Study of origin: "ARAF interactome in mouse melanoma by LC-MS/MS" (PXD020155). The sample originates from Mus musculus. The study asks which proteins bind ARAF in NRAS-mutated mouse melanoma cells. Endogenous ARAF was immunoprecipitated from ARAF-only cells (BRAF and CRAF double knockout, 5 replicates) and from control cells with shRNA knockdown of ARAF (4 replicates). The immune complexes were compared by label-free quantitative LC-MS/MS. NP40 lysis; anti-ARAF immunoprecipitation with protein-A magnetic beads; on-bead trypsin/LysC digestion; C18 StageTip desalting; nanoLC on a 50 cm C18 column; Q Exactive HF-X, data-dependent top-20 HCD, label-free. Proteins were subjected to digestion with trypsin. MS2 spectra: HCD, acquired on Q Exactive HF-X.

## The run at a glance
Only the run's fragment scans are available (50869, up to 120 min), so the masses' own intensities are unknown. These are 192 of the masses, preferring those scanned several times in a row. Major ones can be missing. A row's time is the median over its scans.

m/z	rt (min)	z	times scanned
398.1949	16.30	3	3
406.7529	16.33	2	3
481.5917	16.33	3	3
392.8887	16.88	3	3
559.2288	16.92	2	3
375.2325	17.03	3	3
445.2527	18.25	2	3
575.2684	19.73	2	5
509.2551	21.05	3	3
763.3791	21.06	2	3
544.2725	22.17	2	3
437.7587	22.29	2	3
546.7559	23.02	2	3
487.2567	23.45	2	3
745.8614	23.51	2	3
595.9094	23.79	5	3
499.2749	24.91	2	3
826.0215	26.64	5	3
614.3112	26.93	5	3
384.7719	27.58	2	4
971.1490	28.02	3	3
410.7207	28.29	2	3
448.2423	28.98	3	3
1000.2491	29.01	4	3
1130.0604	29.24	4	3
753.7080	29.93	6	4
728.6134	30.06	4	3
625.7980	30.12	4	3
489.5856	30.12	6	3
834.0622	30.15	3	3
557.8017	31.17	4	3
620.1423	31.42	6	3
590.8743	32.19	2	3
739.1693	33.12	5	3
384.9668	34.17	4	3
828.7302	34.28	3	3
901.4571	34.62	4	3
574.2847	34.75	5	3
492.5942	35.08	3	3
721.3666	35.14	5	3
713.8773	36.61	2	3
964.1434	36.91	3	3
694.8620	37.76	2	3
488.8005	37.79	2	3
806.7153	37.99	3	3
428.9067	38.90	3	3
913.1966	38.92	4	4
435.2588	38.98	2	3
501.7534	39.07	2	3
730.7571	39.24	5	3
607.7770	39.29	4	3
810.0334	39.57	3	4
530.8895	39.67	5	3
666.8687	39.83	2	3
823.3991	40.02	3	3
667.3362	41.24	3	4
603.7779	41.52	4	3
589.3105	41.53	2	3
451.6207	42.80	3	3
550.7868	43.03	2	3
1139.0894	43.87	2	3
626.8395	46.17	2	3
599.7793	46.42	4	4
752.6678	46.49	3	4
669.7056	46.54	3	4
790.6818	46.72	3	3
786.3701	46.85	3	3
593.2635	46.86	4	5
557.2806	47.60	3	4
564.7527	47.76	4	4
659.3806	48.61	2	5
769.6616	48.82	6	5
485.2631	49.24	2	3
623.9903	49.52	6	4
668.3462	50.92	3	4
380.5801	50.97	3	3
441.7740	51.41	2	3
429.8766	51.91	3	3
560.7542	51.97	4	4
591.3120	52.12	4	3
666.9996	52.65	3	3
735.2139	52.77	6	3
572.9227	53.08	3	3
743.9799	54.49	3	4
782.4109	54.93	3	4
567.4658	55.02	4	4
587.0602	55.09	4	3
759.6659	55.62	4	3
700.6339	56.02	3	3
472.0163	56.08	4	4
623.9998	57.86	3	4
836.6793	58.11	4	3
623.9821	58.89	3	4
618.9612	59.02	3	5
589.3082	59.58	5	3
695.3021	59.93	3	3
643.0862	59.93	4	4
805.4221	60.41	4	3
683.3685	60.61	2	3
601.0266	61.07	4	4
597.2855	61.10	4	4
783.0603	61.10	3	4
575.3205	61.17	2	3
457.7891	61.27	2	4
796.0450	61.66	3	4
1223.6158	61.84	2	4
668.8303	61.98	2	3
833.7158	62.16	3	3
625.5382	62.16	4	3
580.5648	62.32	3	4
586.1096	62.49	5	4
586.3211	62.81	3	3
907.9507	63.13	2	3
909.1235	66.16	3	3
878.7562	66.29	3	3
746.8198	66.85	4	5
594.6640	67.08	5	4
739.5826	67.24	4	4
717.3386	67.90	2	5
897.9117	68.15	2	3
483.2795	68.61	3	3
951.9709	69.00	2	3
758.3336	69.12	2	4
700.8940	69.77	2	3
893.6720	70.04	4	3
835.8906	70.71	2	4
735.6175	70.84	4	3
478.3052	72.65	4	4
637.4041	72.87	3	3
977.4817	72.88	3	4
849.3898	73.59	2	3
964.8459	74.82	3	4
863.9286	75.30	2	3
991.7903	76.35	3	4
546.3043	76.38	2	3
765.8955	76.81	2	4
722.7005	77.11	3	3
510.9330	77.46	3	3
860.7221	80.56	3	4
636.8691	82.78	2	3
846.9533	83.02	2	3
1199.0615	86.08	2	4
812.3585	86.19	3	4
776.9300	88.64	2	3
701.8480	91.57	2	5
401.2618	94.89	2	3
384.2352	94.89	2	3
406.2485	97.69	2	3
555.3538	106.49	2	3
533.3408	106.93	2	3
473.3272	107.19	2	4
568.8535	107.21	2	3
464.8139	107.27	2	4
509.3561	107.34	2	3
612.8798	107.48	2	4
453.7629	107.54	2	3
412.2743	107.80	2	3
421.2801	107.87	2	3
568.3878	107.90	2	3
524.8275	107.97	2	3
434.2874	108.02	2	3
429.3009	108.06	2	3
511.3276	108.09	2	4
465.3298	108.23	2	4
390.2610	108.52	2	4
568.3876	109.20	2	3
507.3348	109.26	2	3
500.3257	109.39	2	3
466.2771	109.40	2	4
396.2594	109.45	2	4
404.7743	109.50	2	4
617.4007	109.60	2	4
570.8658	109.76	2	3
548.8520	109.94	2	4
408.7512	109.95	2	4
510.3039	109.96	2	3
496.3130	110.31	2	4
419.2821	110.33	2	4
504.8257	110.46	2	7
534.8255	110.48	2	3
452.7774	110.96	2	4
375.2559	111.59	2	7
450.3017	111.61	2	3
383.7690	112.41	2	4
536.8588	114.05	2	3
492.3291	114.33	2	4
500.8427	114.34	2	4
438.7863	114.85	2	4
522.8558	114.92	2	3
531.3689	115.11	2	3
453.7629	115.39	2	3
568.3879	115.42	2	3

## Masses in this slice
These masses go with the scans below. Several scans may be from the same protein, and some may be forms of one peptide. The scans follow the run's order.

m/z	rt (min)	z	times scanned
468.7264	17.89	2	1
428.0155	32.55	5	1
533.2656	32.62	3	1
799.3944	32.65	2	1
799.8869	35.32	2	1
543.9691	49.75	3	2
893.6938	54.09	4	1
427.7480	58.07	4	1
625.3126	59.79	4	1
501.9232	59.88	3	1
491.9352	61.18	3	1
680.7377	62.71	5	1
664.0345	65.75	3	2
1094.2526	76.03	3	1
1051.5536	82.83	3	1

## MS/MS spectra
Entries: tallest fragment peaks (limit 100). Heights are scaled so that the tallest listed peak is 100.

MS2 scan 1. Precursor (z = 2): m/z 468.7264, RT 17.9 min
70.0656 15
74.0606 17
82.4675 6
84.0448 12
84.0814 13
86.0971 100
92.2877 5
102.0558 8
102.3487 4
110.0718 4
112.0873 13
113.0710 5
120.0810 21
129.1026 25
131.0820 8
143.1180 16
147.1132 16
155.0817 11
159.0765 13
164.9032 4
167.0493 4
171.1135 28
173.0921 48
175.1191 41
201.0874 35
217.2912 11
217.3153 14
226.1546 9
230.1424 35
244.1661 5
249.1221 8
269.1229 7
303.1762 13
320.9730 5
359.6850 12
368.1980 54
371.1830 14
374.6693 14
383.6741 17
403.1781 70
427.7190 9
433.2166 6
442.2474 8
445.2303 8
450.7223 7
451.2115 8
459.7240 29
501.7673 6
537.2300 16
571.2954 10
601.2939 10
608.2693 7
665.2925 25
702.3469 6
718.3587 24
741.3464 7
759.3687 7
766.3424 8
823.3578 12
Peptide: LGTGANM(ox)EK, very high
Interpreted peaks:
ion	m/z
immonium T	74.0606
immonium E-H2O	84.0448
immonium K-NH3	84.0814
immonium L/I	86.0971
immonium E	102.0558
y1-H2O+	129.1026
a2+	143.1180
y1+	147.1132
b2+	171.1135
a3+	244.1661
y4++	269.1229
y7-H2O++	374.6693
y7++	383.6741
y8-H2O++	403.1781
precursor-H2O++	459.7240
y4+	537.2300
y6-CH4SO+	601.2939
y5+	608.2693
y6+	665.2925
y7-CH4SO+	702.3469
y8-CH4SO+	759.3687
y7+	766.3424
y8+	823.3578

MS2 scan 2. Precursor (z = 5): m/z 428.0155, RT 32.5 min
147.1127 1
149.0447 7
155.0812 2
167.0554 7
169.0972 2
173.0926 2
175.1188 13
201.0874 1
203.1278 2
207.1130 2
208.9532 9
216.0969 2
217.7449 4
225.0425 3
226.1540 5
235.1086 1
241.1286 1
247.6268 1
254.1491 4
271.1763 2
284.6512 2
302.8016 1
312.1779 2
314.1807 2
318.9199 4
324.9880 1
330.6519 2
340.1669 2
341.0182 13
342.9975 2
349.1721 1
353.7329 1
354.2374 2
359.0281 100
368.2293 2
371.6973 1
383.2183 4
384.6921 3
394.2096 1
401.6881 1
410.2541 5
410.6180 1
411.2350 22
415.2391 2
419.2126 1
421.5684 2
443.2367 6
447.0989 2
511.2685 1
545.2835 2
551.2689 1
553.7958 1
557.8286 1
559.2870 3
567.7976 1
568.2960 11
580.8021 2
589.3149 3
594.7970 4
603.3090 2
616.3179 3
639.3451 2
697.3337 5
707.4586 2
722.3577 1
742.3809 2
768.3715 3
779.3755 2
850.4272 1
Peptide: TRANFGSRPFAYAEGQAHR, very high
Interpreted peaks:
ion	m/z
y1+	175.1188
b2-NH3+	241.1286
y4-NH3++	247.6268
y5++	284.6512
y2+	312.1779
y6-H2O++	340.1669
y6++	349.1721
y3+	383.2183
y7++	384.6921
a4+	415.2391
b4+	443.2367
y4+	511.2685
y5-NH3+	551.2689
b10-NH3++	559.2870
b10++	567.7976
y5+	568.2960
b11-NH3++	594.7970
b11++	603.3090
y6+	697.3337
y7+	768.3715

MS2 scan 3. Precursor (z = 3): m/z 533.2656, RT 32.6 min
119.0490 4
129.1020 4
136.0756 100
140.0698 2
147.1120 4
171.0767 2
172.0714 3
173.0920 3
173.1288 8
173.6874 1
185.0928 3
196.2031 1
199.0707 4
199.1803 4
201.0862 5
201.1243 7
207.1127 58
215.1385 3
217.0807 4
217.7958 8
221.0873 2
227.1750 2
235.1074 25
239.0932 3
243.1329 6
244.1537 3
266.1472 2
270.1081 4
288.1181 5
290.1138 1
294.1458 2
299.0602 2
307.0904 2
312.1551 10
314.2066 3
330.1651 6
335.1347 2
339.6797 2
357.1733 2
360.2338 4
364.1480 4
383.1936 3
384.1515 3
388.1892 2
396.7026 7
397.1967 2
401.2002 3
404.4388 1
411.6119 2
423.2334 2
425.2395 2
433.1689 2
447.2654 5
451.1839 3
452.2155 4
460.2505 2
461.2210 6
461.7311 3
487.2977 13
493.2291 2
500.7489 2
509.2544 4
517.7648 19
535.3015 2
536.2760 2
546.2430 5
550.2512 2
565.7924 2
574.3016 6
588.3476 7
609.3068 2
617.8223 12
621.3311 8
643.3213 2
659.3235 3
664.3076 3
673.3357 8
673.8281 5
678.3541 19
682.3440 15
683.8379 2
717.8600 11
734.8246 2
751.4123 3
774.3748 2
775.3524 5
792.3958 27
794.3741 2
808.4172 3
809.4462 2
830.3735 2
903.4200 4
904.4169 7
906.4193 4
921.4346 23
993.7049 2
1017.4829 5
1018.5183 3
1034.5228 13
Peptide: YAESILENGSSSGRK, very high
Interpreted peaks:
ion	m/z
y1-H2O+	129.1020
immonium Y	136.0756
y1+	147.1120
int. NG	172.0714
int. AE-CO	173.0920
int. SI-CO	173.1288
int. ES-H2O	199.0707
int. IL-CO	199.1803
int. AE	201.0862
int. SI	201.1243
a2+	207.1127
int. LE-CO	215.1385
int. ES	217.0807
int. IL	227.1750
b2+	235.1074
int. LE	243.1329
int. AES-H2O	270.1081
int. AES	288.1181
int. ESI-H2O	312.1551
int. SIL	314.2066
int. ESI	330.1651
y7++	339.6797
int. LEN	357.1733
y3+	360.2338
b3+	364.1480
y8-NH3++	388.1892
y8++	396.7026
int. AESI	401.2002
b4-H2O+	433.1689
y4+	447.2654
b4+	451.1839
y9-H2O++	452.2155
y9++	461.2210
y10-NH3++	509.2544
y10++	517.7648
y11-NH3++	565.7924
y11++	574.3016
y12-NH3++	609.3068
y12++	617.8223
y6+	621.3311
y13-H2O++	673.3357
y13-NH3++	673.8281
y7+	678.3541
y13++	682.3440
y14++	717.8600
y8-H2O+	774.3748
y8+	792.3958
b8-NH3+	903.4200
y9-NH3+	904.4169
y9+	921.4346
y10-NH3+	1017.4829
y10+	1034.5228

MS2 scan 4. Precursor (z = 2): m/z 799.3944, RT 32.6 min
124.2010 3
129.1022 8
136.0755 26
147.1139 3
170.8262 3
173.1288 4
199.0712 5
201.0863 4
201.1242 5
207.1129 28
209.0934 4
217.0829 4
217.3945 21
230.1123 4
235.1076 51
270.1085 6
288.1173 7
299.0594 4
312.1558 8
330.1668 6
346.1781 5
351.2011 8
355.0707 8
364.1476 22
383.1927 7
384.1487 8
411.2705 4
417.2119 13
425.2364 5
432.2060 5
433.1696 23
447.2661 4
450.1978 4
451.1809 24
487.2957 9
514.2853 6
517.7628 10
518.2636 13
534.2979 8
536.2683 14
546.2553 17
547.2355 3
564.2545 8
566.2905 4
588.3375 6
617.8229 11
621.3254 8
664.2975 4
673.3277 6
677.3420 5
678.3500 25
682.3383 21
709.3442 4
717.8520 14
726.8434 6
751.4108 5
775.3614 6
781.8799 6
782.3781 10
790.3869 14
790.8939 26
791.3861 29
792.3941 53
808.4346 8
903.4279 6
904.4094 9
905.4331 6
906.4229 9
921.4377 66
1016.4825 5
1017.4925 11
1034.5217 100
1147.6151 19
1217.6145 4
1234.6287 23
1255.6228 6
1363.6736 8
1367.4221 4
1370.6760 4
Same neutral mass as scan 3, at another charge and at about the same time. Shared peaks include that scan's y7+, y8+, y9+, y10+, y10++, y12++, y13++ and y14++.
Peptide: YAESILENGSSSGRK, very high
Interpreted peaks:
ion	m/z
y1-H2O+	129.1022
immonium Y	136.0755
y1+	147.1139
int. SI-CO	173.1288
int. ES-H2O	199.0712
int. AE	201.0863
int. SI	201.1242
a2+	207.1129
int. ES	217.0829
b2+	235.1076
int. AES-H2O	270.1085
int. AES	288.1173
int. ESI-H2O	312.1558
int. ESI	330.1668
b3+	364.1476
b4-H2O+	433.1696
y4+	447.2661
b4+	451.1809
y10++	517.7628
y5+	534.2979
b5-H2O+	546.2553
y12++	617.8229
y6+	621.3254
y13-H2O++	673.3277
b6+	677.3420
y7+	678.3500
y13++	682.3383
y14-NH3++	709.3442
y14++	717.8520
y8-NH3+	775.3614
precursor-H2O++	790.3869
precursor-H2O++ M+1	790.8939
y8+	792.3941
y9-H2O+	903.4279
y9-NH3+	904.4094
y9+	921.4377
y10-NH3+	1017.4925
y10+	1034.5217
y11+	1147.6151
y12-NH3+	1217.6145
y12+	1234.6287
y13+	1363.6736

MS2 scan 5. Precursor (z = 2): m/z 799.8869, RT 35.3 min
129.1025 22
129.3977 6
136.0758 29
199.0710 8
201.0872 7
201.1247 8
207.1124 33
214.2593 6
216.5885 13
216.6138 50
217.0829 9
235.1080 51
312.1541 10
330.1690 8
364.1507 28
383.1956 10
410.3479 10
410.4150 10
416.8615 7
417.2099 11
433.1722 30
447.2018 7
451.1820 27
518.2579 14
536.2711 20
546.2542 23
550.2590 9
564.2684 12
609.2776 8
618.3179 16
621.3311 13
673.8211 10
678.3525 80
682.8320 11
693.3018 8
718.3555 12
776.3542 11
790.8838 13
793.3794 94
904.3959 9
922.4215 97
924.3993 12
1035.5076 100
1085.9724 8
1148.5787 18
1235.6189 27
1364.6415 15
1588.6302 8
Relative to scan 3, the neutral mass is about 0.98 Da heavier. Recurring here: scan 3's b2+, b3+, b4+, y6+ and y7+. Moved by the same mass, divided by the ion's charge: that scan's y8+ to 793.3794, y9+ to 922.4215, y10+ to 1035.5076, y10++ to 518.2579, y12++ to 618.3179.
Peptide: YAESILEN(deam)GSSSGRK, very high
Interpreted peaks:
ion	m/z
y1-H2O+	129.1025
immonium Y	136.0758
int. ES-H2O	199.0710
int. AE	201.0872
int. SI	201.1247
a2+	207.1124
int. ES	217.0829
b2+	235.1080
b3+	364.1507
b4-H2O+	433.1722
b4+	451.1820
y10++	518.2579
a5+	536.2711
b5-H2O+	546.2542
b5+	564.2684
y12++	618.3179
y6+	621.3311
y7+	678.3525
y13++	682.8320
y14++	718.3555
y8-NH3+	776.3542
precursor-H2O++	790.8838
y8+	793.3794
b8-NH3+	904.3959
y9+	922.4215
y10+	1035.5076
y11+	1148.5787
y12+	1235.6189

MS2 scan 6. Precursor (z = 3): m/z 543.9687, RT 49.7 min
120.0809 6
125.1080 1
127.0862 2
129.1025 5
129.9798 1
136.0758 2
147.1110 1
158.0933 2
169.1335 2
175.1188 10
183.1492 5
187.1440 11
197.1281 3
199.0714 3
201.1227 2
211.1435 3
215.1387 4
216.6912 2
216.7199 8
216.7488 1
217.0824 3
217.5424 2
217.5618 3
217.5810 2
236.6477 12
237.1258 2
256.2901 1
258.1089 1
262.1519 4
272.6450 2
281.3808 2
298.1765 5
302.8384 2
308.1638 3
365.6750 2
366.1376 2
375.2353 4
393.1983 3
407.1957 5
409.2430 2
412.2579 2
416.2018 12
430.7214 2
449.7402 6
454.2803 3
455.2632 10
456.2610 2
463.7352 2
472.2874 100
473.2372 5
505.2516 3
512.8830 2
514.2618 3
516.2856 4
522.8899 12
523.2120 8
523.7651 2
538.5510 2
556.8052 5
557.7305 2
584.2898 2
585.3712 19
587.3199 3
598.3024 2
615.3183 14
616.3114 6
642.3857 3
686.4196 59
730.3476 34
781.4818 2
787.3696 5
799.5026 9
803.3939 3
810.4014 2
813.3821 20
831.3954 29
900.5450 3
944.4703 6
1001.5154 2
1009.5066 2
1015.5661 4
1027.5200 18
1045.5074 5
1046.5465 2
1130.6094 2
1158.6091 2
Peptide: RTSQAADTLTIPLSR, very high
Interpreted peaks:
ion	m/z
y1-NH3+	158.0933
y1+	175.1188
int. IP-CO	183.1492
int. TL-CO	187.1440
int. TL-H2O	197.1281
int. DT-H2O	199.0714
int. LS	201.1227
int. IP	211.1435
int. TL	215.1387
int. DT	217.0824
y4++	236.6477
b4++	237.1258
int. AAD	258.1089
y2+	262.1519
b5++	272.6450
int. PLS	298.1765
b6++	308.1638
b7++	365.6750
y3+	375.2353
b8-H2O++	407.1957
b8++	416.2018
y4-H2O+	454.2803
y4-NH3+	455.2632
b9-H2O++	463.7352
y4+	472.2874
b10-H2O++	514.2618
y5+	585.3712
b6+	615.3183
y6+	686.4196
b7+	730.3476
y7+	799.5026
b8-H2O+	813.3821
b8+	831.3954
y8+	900.5450
b9+	944.4703
y9+	1015.5661
b10-H2O+	1027.5200
a11+	1130.6094
b11+	1158.6091

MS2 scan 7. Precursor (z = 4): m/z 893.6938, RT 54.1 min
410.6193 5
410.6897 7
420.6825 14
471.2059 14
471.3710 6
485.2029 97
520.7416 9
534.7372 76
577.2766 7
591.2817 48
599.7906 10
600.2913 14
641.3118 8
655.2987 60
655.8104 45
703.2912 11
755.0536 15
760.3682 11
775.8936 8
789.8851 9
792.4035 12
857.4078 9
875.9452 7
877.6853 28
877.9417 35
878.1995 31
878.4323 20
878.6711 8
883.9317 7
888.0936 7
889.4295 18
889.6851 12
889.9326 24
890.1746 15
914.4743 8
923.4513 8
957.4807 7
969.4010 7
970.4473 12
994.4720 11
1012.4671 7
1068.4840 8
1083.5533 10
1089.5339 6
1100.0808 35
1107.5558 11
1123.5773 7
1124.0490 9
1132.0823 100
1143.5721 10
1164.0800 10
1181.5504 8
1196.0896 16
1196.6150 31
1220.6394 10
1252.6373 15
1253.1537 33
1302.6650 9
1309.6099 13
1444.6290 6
Peptide: REDQSSHEVLQPLLSSSEGRPFRLGTGANM(ox)EK, high
Interpreted peaks:
ion	m/z
b7++	420.6825
b8++	485.2029
b9++	534.7372
b10++	591.2817
b11++	655.2987
b6+	703.2912
y21+++	755.0536
b13++	760.3682
precursor-NH3++++	889.4295
precursor-NH3++++ M+1	889.6851
precursor-NH3++++ M+2	889.9326
b8+	969.4010
b9+	1068.4840
y20++	1083.5533
y21-CH4SO++	1100.0808
y21-NH3++	1123.5773
y21++	1132.0823
b10+	1181.5504
y22++	1196.0896
y23-CH4SO++	1220.6394
y23++	1252.6373
b11+	1309.6099

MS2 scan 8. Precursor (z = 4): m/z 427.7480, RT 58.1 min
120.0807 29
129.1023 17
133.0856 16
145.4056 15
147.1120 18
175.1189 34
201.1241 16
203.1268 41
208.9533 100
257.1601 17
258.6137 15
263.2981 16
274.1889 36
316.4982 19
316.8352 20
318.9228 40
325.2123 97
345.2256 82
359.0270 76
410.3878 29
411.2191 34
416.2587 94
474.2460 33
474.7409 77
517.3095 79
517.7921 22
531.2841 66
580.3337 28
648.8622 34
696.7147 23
Peptide: QALVHMRELLTAAVR, very high
Interpreted peaks:
ion	m/z
y1+	175.1189
y2-NH3+	257.1601
y2+	274.1889
y3+	345.2256
y4+	416.2587
b8-H2O++	474.2460
b8-NH3++	474.7409
y5+	517.3095
b9-NH3++	531.2841
y10++	580.3337
y11++	648.8622

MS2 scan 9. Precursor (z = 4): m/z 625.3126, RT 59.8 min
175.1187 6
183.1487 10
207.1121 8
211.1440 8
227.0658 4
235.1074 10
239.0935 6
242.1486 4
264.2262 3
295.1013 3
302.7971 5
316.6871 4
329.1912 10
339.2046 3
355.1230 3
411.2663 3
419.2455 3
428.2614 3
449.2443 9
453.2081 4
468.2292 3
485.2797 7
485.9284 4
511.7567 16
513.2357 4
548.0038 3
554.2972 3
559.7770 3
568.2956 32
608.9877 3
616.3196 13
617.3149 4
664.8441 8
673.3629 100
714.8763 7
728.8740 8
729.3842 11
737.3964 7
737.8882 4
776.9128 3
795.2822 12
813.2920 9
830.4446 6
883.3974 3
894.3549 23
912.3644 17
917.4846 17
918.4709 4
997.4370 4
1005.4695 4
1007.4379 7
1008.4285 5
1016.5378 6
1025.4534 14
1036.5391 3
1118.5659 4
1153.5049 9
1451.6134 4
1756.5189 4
Peptide: EDQSSHEVLQPLLSSSEGRPFR, high
Interpreted peaks:
ion	m/z
y1+	175.1187
int. PL-CO	183.1487
int. PL	211.1440
b2-H2O+	227.0658
int. LQ	242.1486
y5++	316.6871
int. LQP	339.2046
b3-H2O+	355.1230
y3+	419.2455
y12+++	449.2443
int. SHEV	453.2081
y8++	468.2292
y9++	511.7567
b9++	513.2357
y10-NH3++	559.7770
y10++	568.2956
y11-NH3++	616.3196
y12-NH3++	664.8441
y12++	673.3629
y13-NH3++	728.8740
y13++	737.3964
b7-H2O+	795.2822
b7+	813.2920
b8-H2O+	894.3549
b8+	912.3644
y9-NH3+	1005.4695
b9-H2O+	1007.4379
b9-NH3+	1008.4285
b9+	1025.4534
y10-NH3+	1118.5659
b10+	1153.5049
Apparently also in the isolation window: AYVSTLMGVPGR, charge 2, m/z 625.83; its peaks: b2+ 235.1074, y3+ 329.1912, y4+ 428.2614, y5+ 485.2797, y9+ 917.4846

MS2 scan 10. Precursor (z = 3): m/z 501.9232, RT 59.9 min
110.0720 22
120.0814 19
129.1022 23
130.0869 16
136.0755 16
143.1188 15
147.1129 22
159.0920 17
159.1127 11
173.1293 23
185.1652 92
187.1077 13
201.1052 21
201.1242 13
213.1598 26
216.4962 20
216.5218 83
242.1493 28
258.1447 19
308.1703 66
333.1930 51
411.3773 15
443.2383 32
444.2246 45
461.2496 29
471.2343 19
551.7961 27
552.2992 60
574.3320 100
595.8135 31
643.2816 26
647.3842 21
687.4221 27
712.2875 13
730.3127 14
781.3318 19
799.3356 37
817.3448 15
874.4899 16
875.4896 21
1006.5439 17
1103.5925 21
Peptide: AVHYN(deam)GSSLLQWK, high
Interpreted peaks:
ion	m/z
immonium H	110.0720
y1-H2O+	129.1022
y1-NH3+	130.0869
immonium Y	136.0755
a2+	143.1188
y1+	147.1129
immonium W	159.0920
int. SL-CO	173.1293
int. SL	201.1242
int. LQ	242.1493
b3+	308.1703
y2+	333.1930
y3-H2O+	443.2383
y3-NH3+	444.2246
y3+	461.2496
b4+	471.2343
y4+	574.3320
b6+	643.2816
y5+	687.4221
b7+	730.3127
b8-H2O+	799.3356
b8+	817.3448

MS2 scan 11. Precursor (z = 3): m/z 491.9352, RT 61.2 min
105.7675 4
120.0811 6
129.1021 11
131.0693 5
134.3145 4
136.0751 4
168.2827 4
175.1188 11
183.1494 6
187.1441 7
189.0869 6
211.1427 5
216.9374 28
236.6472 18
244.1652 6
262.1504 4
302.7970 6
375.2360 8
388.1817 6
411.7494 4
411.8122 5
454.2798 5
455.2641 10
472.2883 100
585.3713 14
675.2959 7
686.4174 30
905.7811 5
Against scan 6, this peptide measures about 156.10 Da lighter. Recurring here: that scan's y1+, y2+, y3+, y4+, y4++, y5+ and y6+. Moved by the same mass: scan 6's b8+ to 675.2959 (b7+ here).
Peptide: TSQAADTLTIPLSR, very high
Interpreted peaks:
ion	m/z
y1+	175.1188
int. IP-CO	183.1494
b2+	189.0869
int. IP	211.1427
y4++	236.6472
y2+	262.1504
y3+	375.2360
b4+	388.1817
y4-H2O+	454.2798
y4-NH3+	455.2641
y4+	472.2883
y5+	585.3713
b7+	675.2959
y6+	686.4174

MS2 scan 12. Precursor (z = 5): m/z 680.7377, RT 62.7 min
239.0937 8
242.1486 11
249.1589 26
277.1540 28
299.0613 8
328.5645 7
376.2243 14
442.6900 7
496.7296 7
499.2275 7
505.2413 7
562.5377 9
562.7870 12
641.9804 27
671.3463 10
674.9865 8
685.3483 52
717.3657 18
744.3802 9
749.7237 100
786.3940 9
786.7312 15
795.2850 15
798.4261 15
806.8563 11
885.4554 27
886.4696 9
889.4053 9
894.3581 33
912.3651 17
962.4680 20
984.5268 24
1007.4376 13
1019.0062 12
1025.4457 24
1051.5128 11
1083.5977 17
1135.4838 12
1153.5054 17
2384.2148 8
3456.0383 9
Relative to scan 9, the neutral mass is about 901.43 Da heavier. The peaks in common include that scan's b8+, b9+ and b10+. Shifted by that mass, divided by the ion's charge: that scan's y9++ to 962.4680 (y18++ here), y10++ to 1019.0062 (y19++ here), y12+++ to 749.7237 (y21+++ here).
Peptide: EDQSSHEVLQPLLSSSEGRPFRLGTGANMEK, low
Interpreted peaks:
ion	m/z
int. LQ	242.1486
y18+++	641.9804
y20+++	717.3657
y21+++	749.7237
b7-H2O+	795.2850
b8-H2O+	894.3581
b8+	912.3651
y18++	962.4680
b9-H2O+	1007.4376
y19++	1019.0062
b9+	1025.4457
b10-H2O+	1135.4838
b10+	1153.5054

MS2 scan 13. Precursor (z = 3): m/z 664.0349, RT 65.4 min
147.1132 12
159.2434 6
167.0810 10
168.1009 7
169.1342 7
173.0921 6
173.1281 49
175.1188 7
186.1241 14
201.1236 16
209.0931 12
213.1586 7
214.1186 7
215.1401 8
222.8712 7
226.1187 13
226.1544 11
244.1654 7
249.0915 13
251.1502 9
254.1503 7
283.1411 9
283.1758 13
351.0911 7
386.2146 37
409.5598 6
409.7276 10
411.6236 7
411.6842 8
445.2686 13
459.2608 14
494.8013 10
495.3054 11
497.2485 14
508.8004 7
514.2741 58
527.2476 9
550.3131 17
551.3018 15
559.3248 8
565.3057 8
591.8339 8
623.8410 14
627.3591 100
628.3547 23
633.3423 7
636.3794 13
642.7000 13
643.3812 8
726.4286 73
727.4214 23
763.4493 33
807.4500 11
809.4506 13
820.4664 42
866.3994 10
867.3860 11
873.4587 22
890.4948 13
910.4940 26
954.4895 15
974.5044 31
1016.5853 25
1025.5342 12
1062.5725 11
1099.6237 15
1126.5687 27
Peptide: VGGVTHLVGPVTM(ox)VLQGGPR, very high
Interpreted peaks:
ion	m/z
int. VT-CO	173.1281
y1+	175.1188
a3+	186.1241
int. VT	201.1236
int. LV	213.1586
b3+	214.1186
int. TM(ox)	249.0915
int. HL	251.1502
int. VGP	254.1503
y4+	386.2146
b10++	459.2608
y5-NH3+	497.2485
b11++	508.8004
y5+	514.2741
b12-H2O++	550.3131
b6+	551.3018
b12++	559.3248
b13-H2O++	623.8410
y6+	627.3591
precursor-CH4SO+++	642.7000
y7+	726.4286
b8+	763.4493
b9+	820.4664
y8+	873.4587
y9+	974.5044
b11+	1016.5853
b12-H2O+	1099.6237

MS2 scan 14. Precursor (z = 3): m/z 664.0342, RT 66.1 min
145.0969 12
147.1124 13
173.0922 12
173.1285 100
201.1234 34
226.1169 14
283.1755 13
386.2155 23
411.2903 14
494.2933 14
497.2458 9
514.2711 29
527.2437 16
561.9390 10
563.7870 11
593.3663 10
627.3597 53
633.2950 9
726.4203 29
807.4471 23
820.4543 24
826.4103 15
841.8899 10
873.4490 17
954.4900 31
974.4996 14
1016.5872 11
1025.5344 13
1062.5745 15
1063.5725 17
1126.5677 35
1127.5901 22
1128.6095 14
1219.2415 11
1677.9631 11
The same precursor as scan 13. The peaks in common include scan 13's b9+, b11+, y4+, y5+, y6+, y7+, y8+ and y9+.
Peptide: VGGVTHLVGPVTM(ox)VLQGGPR, high
Interpreted peaks:
ion	m/z
y4+	386.2155
y5-NH3+	497.2458
y5+	514.2711
y6+	627.3597
y7+	726.4203
b9+	820.4543
y8+	873.4490
y9+	974.4996
b11+	1016.5872

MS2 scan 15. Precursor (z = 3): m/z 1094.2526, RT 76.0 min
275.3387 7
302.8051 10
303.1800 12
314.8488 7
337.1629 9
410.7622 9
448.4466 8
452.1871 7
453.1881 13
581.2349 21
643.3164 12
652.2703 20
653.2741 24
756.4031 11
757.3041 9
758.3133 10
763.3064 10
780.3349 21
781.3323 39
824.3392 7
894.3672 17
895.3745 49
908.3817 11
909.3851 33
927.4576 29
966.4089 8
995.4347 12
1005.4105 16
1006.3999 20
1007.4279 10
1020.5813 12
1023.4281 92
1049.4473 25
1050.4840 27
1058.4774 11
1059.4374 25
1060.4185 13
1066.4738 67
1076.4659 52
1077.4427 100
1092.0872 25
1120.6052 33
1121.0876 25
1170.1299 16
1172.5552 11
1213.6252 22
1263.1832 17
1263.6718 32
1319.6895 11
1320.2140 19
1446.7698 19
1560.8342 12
Peptide: WAQSGLIVSVGPPVESINPETVSGLSTGDKKK, high
Interpreted peaks:
ion	m/z
b6+	643.3164
b7+	756.4031
y10+	1020.5813
y21++	1092.0872
y22++	1120.6052
y23++	1170.1299
y24++	1213.6252
y25++	1263.1832
y14+	1446.7698
y15+	1560.8342

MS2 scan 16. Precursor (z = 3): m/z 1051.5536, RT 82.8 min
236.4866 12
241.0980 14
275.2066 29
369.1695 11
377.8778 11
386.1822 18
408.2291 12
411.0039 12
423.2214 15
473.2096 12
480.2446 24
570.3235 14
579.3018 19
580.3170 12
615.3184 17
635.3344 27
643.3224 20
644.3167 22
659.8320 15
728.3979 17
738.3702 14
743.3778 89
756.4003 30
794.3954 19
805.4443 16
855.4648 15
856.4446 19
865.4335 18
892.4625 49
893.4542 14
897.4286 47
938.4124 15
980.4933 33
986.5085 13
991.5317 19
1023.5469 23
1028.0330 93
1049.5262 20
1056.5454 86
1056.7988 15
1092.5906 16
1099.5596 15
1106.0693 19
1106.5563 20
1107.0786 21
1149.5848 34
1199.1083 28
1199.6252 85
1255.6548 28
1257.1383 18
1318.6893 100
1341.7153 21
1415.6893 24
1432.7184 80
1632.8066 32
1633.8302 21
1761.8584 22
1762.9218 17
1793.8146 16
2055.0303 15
Relative to scan 15, the neutral mass is about 128.10 Da lighter. The peaks in common include that scan's b6+ and b7+. Shifted by that mass, divided by the ion's charge: scan 15's y14+ to 1318.6893 (y13+ here), y15+ to 1432.7184 (y14+ here), y21++ to 1028.0330 (y20++ here), y22++ to 1056.5454 (y21++ here), y23++ to 1106.0693 (y22++ here).
Peptide: WAQSGLIVSVGPPVESINPETVSGLSTGDKK, very high
Interpreted peaks:
ion	m/z
y2+	275.2066
b3+	386.1822
int. PPVE	423.2214
b4+	473.2096
a6+	615.3184
y6+	635.3344
b6+	643.3224
y13++	659.8320
b7+	756.4003
y8+	805.4443
b8+	855.4648
y9+	892.4625
y10+	991.5317
b10-H2O+	1023.5469
y20++	1028.0330
y21++	1056.5454
y11+	1092.5906
y22++	1106.0693
y23++	1149.5848
y24++	1199.1083
y25++	1255.6548
y13+	1318.6893
y14-NH3+	1415.6893
y14+	1432.7184
y16+	1632.8066
y17+	1761.8584
y20+	2055.0303

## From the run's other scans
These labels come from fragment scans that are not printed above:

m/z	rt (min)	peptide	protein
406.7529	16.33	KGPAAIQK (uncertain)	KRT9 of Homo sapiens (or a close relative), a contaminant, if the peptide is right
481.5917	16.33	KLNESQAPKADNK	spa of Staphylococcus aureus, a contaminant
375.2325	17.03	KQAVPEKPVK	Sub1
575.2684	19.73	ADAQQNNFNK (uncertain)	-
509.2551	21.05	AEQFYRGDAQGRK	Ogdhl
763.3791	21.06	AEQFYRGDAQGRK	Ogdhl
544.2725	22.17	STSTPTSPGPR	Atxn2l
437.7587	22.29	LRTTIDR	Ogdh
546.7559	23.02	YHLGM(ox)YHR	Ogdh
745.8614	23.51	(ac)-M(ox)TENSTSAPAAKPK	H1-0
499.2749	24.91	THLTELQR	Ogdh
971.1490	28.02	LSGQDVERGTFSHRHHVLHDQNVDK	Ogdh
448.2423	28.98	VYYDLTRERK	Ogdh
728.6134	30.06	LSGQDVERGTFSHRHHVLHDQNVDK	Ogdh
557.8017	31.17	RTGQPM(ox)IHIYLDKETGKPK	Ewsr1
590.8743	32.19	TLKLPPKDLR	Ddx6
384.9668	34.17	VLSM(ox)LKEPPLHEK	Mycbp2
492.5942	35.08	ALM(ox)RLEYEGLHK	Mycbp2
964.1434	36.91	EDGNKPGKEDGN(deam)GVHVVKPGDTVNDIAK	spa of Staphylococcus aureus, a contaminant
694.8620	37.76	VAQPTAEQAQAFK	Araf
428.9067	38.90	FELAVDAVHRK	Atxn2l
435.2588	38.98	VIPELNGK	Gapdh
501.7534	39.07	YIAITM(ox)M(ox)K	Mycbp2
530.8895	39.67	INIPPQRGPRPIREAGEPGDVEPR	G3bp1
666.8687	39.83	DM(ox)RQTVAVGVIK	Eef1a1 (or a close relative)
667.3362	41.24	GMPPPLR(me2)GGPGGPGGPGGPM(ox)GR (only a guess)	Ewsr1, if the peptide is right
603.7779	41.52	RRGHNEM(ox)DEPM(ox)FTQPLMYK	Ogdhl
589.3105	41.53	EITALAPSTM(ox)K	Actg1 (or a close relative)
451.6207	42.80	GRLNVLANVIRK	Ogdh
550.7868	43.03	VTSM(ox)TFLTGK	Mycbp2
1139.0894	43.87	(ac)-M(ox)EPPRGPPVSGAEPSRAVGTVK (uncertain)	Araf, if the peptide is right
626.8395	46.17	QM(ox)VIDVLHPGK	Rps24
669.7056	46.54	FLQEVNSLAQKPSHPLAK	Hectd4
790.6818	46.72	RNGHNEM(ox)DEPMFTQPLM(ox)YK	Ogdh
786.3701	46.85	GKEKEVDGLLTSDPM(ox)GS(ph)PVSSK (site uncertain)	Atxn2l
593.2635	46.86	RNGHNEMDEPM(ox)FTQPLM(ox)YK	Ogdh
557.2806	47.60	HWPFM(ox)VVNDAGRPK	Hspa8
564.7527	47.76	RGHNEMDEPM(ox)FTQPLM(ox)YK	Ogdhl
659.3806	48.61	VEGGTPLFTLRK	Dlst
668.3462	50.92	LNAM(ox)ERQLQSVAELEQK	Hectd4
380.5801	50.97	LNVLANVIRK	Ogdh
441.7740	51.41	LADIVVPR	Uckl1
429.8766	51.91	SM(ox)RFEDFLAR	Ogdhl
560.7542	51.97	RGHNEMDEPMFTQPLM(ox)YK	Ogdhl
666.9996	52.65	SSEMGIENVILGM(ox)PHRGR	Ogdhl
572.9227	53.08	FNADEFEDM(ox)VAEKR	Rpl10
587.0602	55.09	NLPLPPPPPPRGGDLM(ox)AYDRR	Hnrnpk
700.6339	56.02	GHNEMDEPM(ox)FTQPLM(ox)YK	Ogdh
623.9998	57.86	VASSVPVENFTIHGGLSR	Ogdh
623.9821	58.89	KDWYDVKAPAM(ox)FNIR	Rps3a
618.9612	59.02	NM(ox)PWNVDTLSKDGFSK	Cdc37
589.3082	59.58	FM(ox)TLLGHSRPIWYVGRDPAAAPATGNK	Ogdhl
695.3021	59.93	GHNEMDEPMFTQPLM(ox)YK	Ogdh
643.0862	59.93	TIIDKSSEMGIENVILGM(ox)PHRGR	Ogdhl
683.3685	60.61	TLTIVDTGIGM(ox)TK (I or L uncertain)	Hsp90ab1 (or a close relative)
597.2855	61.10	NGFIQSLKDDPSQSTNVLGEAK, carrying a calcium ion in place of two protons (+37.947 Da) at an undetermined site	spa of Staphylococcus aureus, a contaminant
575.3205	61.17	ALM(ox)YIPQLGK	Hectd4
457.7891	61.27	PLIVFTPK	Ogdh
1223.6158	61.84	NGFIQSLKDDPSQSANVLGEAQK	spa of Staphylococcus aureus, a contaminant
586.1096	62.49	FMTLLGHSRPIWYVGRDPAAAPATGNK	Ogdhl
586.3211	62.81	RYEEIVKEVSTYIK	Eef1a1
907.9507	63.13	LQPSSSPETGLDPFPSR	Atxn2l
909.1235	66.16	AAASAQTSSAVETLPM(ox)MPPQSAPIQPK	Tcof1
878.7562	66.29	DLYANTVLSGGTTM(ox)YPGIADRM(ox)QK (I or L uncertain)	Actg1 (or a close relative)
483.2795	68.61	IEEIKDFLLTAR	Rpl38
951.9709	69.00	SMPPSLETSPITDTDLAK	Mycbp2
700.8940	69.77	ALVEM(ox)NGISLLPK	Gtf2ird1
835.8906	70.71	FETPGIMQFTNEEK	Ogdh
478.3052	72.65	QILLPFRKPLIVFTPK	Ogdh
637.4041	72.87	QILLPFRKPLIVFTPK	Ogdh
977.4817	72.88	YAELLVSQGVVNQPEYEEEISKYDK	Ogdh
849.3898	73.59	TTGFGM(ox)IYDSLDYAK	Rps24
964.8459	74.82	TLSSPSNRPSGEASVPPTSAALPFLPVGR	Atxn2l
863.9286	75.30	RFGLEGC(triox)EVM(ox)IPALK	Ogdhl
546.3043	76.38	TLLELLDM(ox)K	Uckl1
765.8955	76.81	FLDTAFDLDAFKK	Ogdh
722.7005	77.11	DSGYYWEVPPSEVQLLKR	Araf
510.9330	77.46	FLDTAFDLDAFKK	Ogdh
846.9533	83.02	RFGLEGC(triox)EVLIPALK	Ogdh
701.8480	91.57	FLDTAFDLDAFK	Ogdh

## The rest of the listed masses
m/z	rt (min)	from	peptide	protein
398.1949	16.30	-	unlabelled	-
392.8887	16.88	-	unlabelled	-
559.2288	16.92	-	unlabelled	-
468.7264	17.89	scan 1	LGTGANM(ox)EK	Hectd4
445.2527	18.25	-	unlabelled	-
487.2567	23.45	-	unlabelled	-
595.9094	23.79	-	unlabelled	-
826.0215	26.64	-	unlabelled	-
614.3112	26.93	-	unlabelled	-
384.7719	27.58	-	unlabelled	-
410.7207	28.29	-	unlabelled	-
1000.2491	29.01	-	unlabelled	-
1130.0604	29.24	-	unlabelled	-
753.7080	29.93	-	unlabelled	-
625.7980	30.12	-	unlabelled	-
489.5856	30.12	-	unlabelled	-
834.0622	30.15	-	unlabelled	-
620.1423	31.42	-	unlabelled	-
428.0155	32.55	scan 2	TRANFGSRPFAYAEGQAHR	Hectd4
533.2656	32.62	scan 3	YAESILENGSSSGRK	Hectd4
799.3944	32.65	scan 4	YAESILENGSSSGRK	Hectd4
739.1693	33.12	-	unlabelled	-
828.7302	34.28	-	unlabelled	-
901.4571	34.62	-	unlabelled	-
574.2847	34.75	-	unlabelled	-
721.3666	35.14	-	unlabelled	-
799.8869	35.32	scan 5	YAESILEN(deam)GSSSGRK	Hectd4
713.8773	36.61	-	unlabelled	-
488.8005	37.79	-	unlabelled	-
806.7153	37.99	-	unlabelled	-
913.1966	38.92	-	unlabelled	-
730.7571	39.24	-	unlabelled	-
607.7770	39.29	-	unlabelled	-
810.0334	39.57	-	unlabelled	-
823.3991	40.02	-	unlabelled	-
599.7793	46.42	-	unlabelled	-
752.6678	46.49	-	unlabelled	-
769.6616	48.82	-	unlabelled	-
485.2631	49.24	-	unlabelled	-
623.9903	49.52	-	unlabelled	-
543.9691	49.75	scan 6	RTSQAADTLTIPLSR	Hectd4
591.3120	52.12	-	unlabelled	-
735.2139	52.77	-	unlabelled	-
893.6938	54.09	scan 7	REDQSSHEVLQPLLSSSEGRPFRLGTGANM(ox)EK	Hectd4
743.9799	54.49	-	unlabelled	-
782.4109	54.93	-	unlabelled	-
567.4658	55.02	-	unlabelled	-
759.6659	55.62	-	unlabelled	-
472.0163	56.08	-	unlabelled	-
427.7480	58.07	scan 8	QALVHMRELLTAAVR	Hectd4
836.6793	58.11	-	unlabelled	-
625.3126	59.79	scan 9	EDQSSHEVLQPLLSSSEGRPFR	Hectd4
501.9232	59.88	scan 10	AVHYN(deam)GSSLLQWK	Hectd4
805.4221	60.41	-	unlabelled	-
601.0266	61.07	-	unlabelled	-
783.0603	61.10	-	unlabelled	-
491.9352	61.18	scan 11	TSQAADTLTIPLSR	Hectd4
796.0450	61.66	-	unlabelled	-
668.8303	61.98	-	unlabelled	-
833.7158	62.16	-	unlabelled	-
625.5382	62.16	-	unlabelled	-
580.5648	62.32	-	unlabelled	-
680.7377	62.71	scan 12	EDQSSHEVLQPLLSSSEGRPFRLGTGANMEK (uncertain)	Hectd4, if the peptide is right
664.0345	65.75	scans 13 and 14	VGGVTHLVGPVTM(ox)VLQGGPR	Hectd4
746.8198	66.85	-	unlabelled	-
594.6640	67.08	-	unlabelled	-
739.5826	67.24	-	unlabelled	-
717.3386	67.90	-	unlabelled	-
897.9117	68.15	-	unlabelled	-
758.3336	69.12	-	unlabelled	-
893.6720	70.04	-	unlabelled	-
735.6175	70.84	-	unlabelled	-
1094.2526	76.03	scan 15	WAQSGLIVSVGPPVESINPETVSGLSTGDKKK	Hectd4
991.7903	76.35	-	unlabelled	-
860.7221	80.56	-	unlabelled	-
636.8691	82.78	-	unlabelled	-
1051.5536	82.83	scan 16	WAQSGLIVSVGPPVESINPETVSGLSTGDKK	Hectd4
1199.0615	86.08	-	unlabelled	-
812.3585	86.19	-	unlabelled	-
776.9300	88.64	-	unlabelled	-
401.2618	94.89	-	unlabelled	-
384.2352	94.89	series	probably an ethoxylated polymer, one of a series 44.026 Da apart in neutral mass	-
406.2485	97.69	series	probably an ethoxylated polymer, one of a series 44.026 Da apart in neutral mass	-
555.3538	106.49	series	probably an ethoxylated polymer, one of a series 44.026 Da apart in neutral mass	-
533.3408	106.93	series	probably an ethoxylated polymer, one of a series 44.026 Da apart in neutral mass	-
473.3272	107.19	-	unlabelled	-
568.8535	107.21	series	probably an ethoxylated polymer, one of a series 44.026 Da apart in neutral mass	-
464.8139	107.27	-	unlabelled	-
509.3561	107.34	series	probably an ethoxylated polymer, one of a series 44.026 Da apart in neutral mass	-
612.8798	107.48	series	probably an ethoxylated polymer, one of a series 44.026 Da apart in neutral mass	-
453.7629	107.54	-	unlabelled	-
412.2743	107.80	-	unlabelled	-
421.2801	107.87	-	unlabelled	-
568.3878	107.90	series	probably an ethoxylated polymer, one of a series 44.026 Da apart in neutral mass	-
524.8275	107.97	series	probably an ethoxylated polymer, one of a series 44.026 Da apart in neutral mass	-
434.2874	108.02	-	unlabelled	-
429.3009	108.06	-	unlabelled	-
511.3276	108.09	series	probably an ethoxylated polymer, one of a series 44.026 Da apart in neutral mass	-
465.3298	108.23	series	probably an ethoxylated polymer, one of a series 44.026 Da apart in neutral mass	-
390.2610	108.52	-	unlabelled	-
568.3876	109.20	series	probably an ethoxylated polymer, one of a series 44.026 Da apart in neutral mass	-
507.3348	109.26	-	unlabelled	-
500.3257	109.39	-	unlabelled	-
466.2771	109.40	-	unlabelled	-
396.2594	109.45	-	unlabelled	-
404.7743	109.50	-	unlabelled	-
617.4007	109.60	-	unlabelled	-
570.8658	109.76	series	probably an ethoxylated polymer, one of a series 44.026 Da apart in neutral mass	-
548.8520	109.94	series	probably an ethoxylated polymer, one of a series 44.026 Da apart in neutral mass	-
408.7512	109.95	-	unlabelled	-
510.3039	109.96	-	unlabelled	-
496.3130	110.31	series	probably an ethoxylated polymer, one of a series 44.026 Da apart in neutral mass	-
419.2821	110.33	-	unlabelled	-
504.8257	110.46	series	probably an ethoxylated polymer, one of a series 44.026 Da apart in neutral mass	-
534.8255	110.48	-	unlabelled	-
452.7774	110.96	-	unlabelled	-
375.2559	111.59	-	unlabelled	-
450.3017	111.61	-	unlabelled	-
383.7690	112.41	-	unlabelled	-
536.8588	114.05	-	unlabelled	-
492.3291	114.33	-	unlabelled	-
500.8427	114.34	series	probably an ethoxylated polymer, one of a series 44.026 Da apart in neutral mass	-
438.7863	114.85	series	probably an ethoxylated polymer, one of a series 44.026 Da apart in neutral mass	-
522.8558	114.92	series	probably an ethoxylated polymer, one of a series 44.026 Da apart in neutral mass	-
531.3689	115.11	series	probably an ethoxylated polymer, one of a series 44.026 Da apart in neutral mass	-
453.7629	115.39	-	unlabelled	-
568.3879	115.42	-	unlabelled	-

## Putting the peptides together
- Scans 1, 2, 3, 4, 5, 6, 7, 8, 9, 10, 11, 13, 14, 15 and 16: 12 peptides of HECT domain E3 ubiquitin protein ligase 4 (Hectd4, E9Q2E4). These scans cover residues 1620-1654, 1959-1990, 2021-2052, 2128-2142, 2208-2222, 2467-2479 and 2548-2566 of its 4418 residues. Scan 12 may belong here too.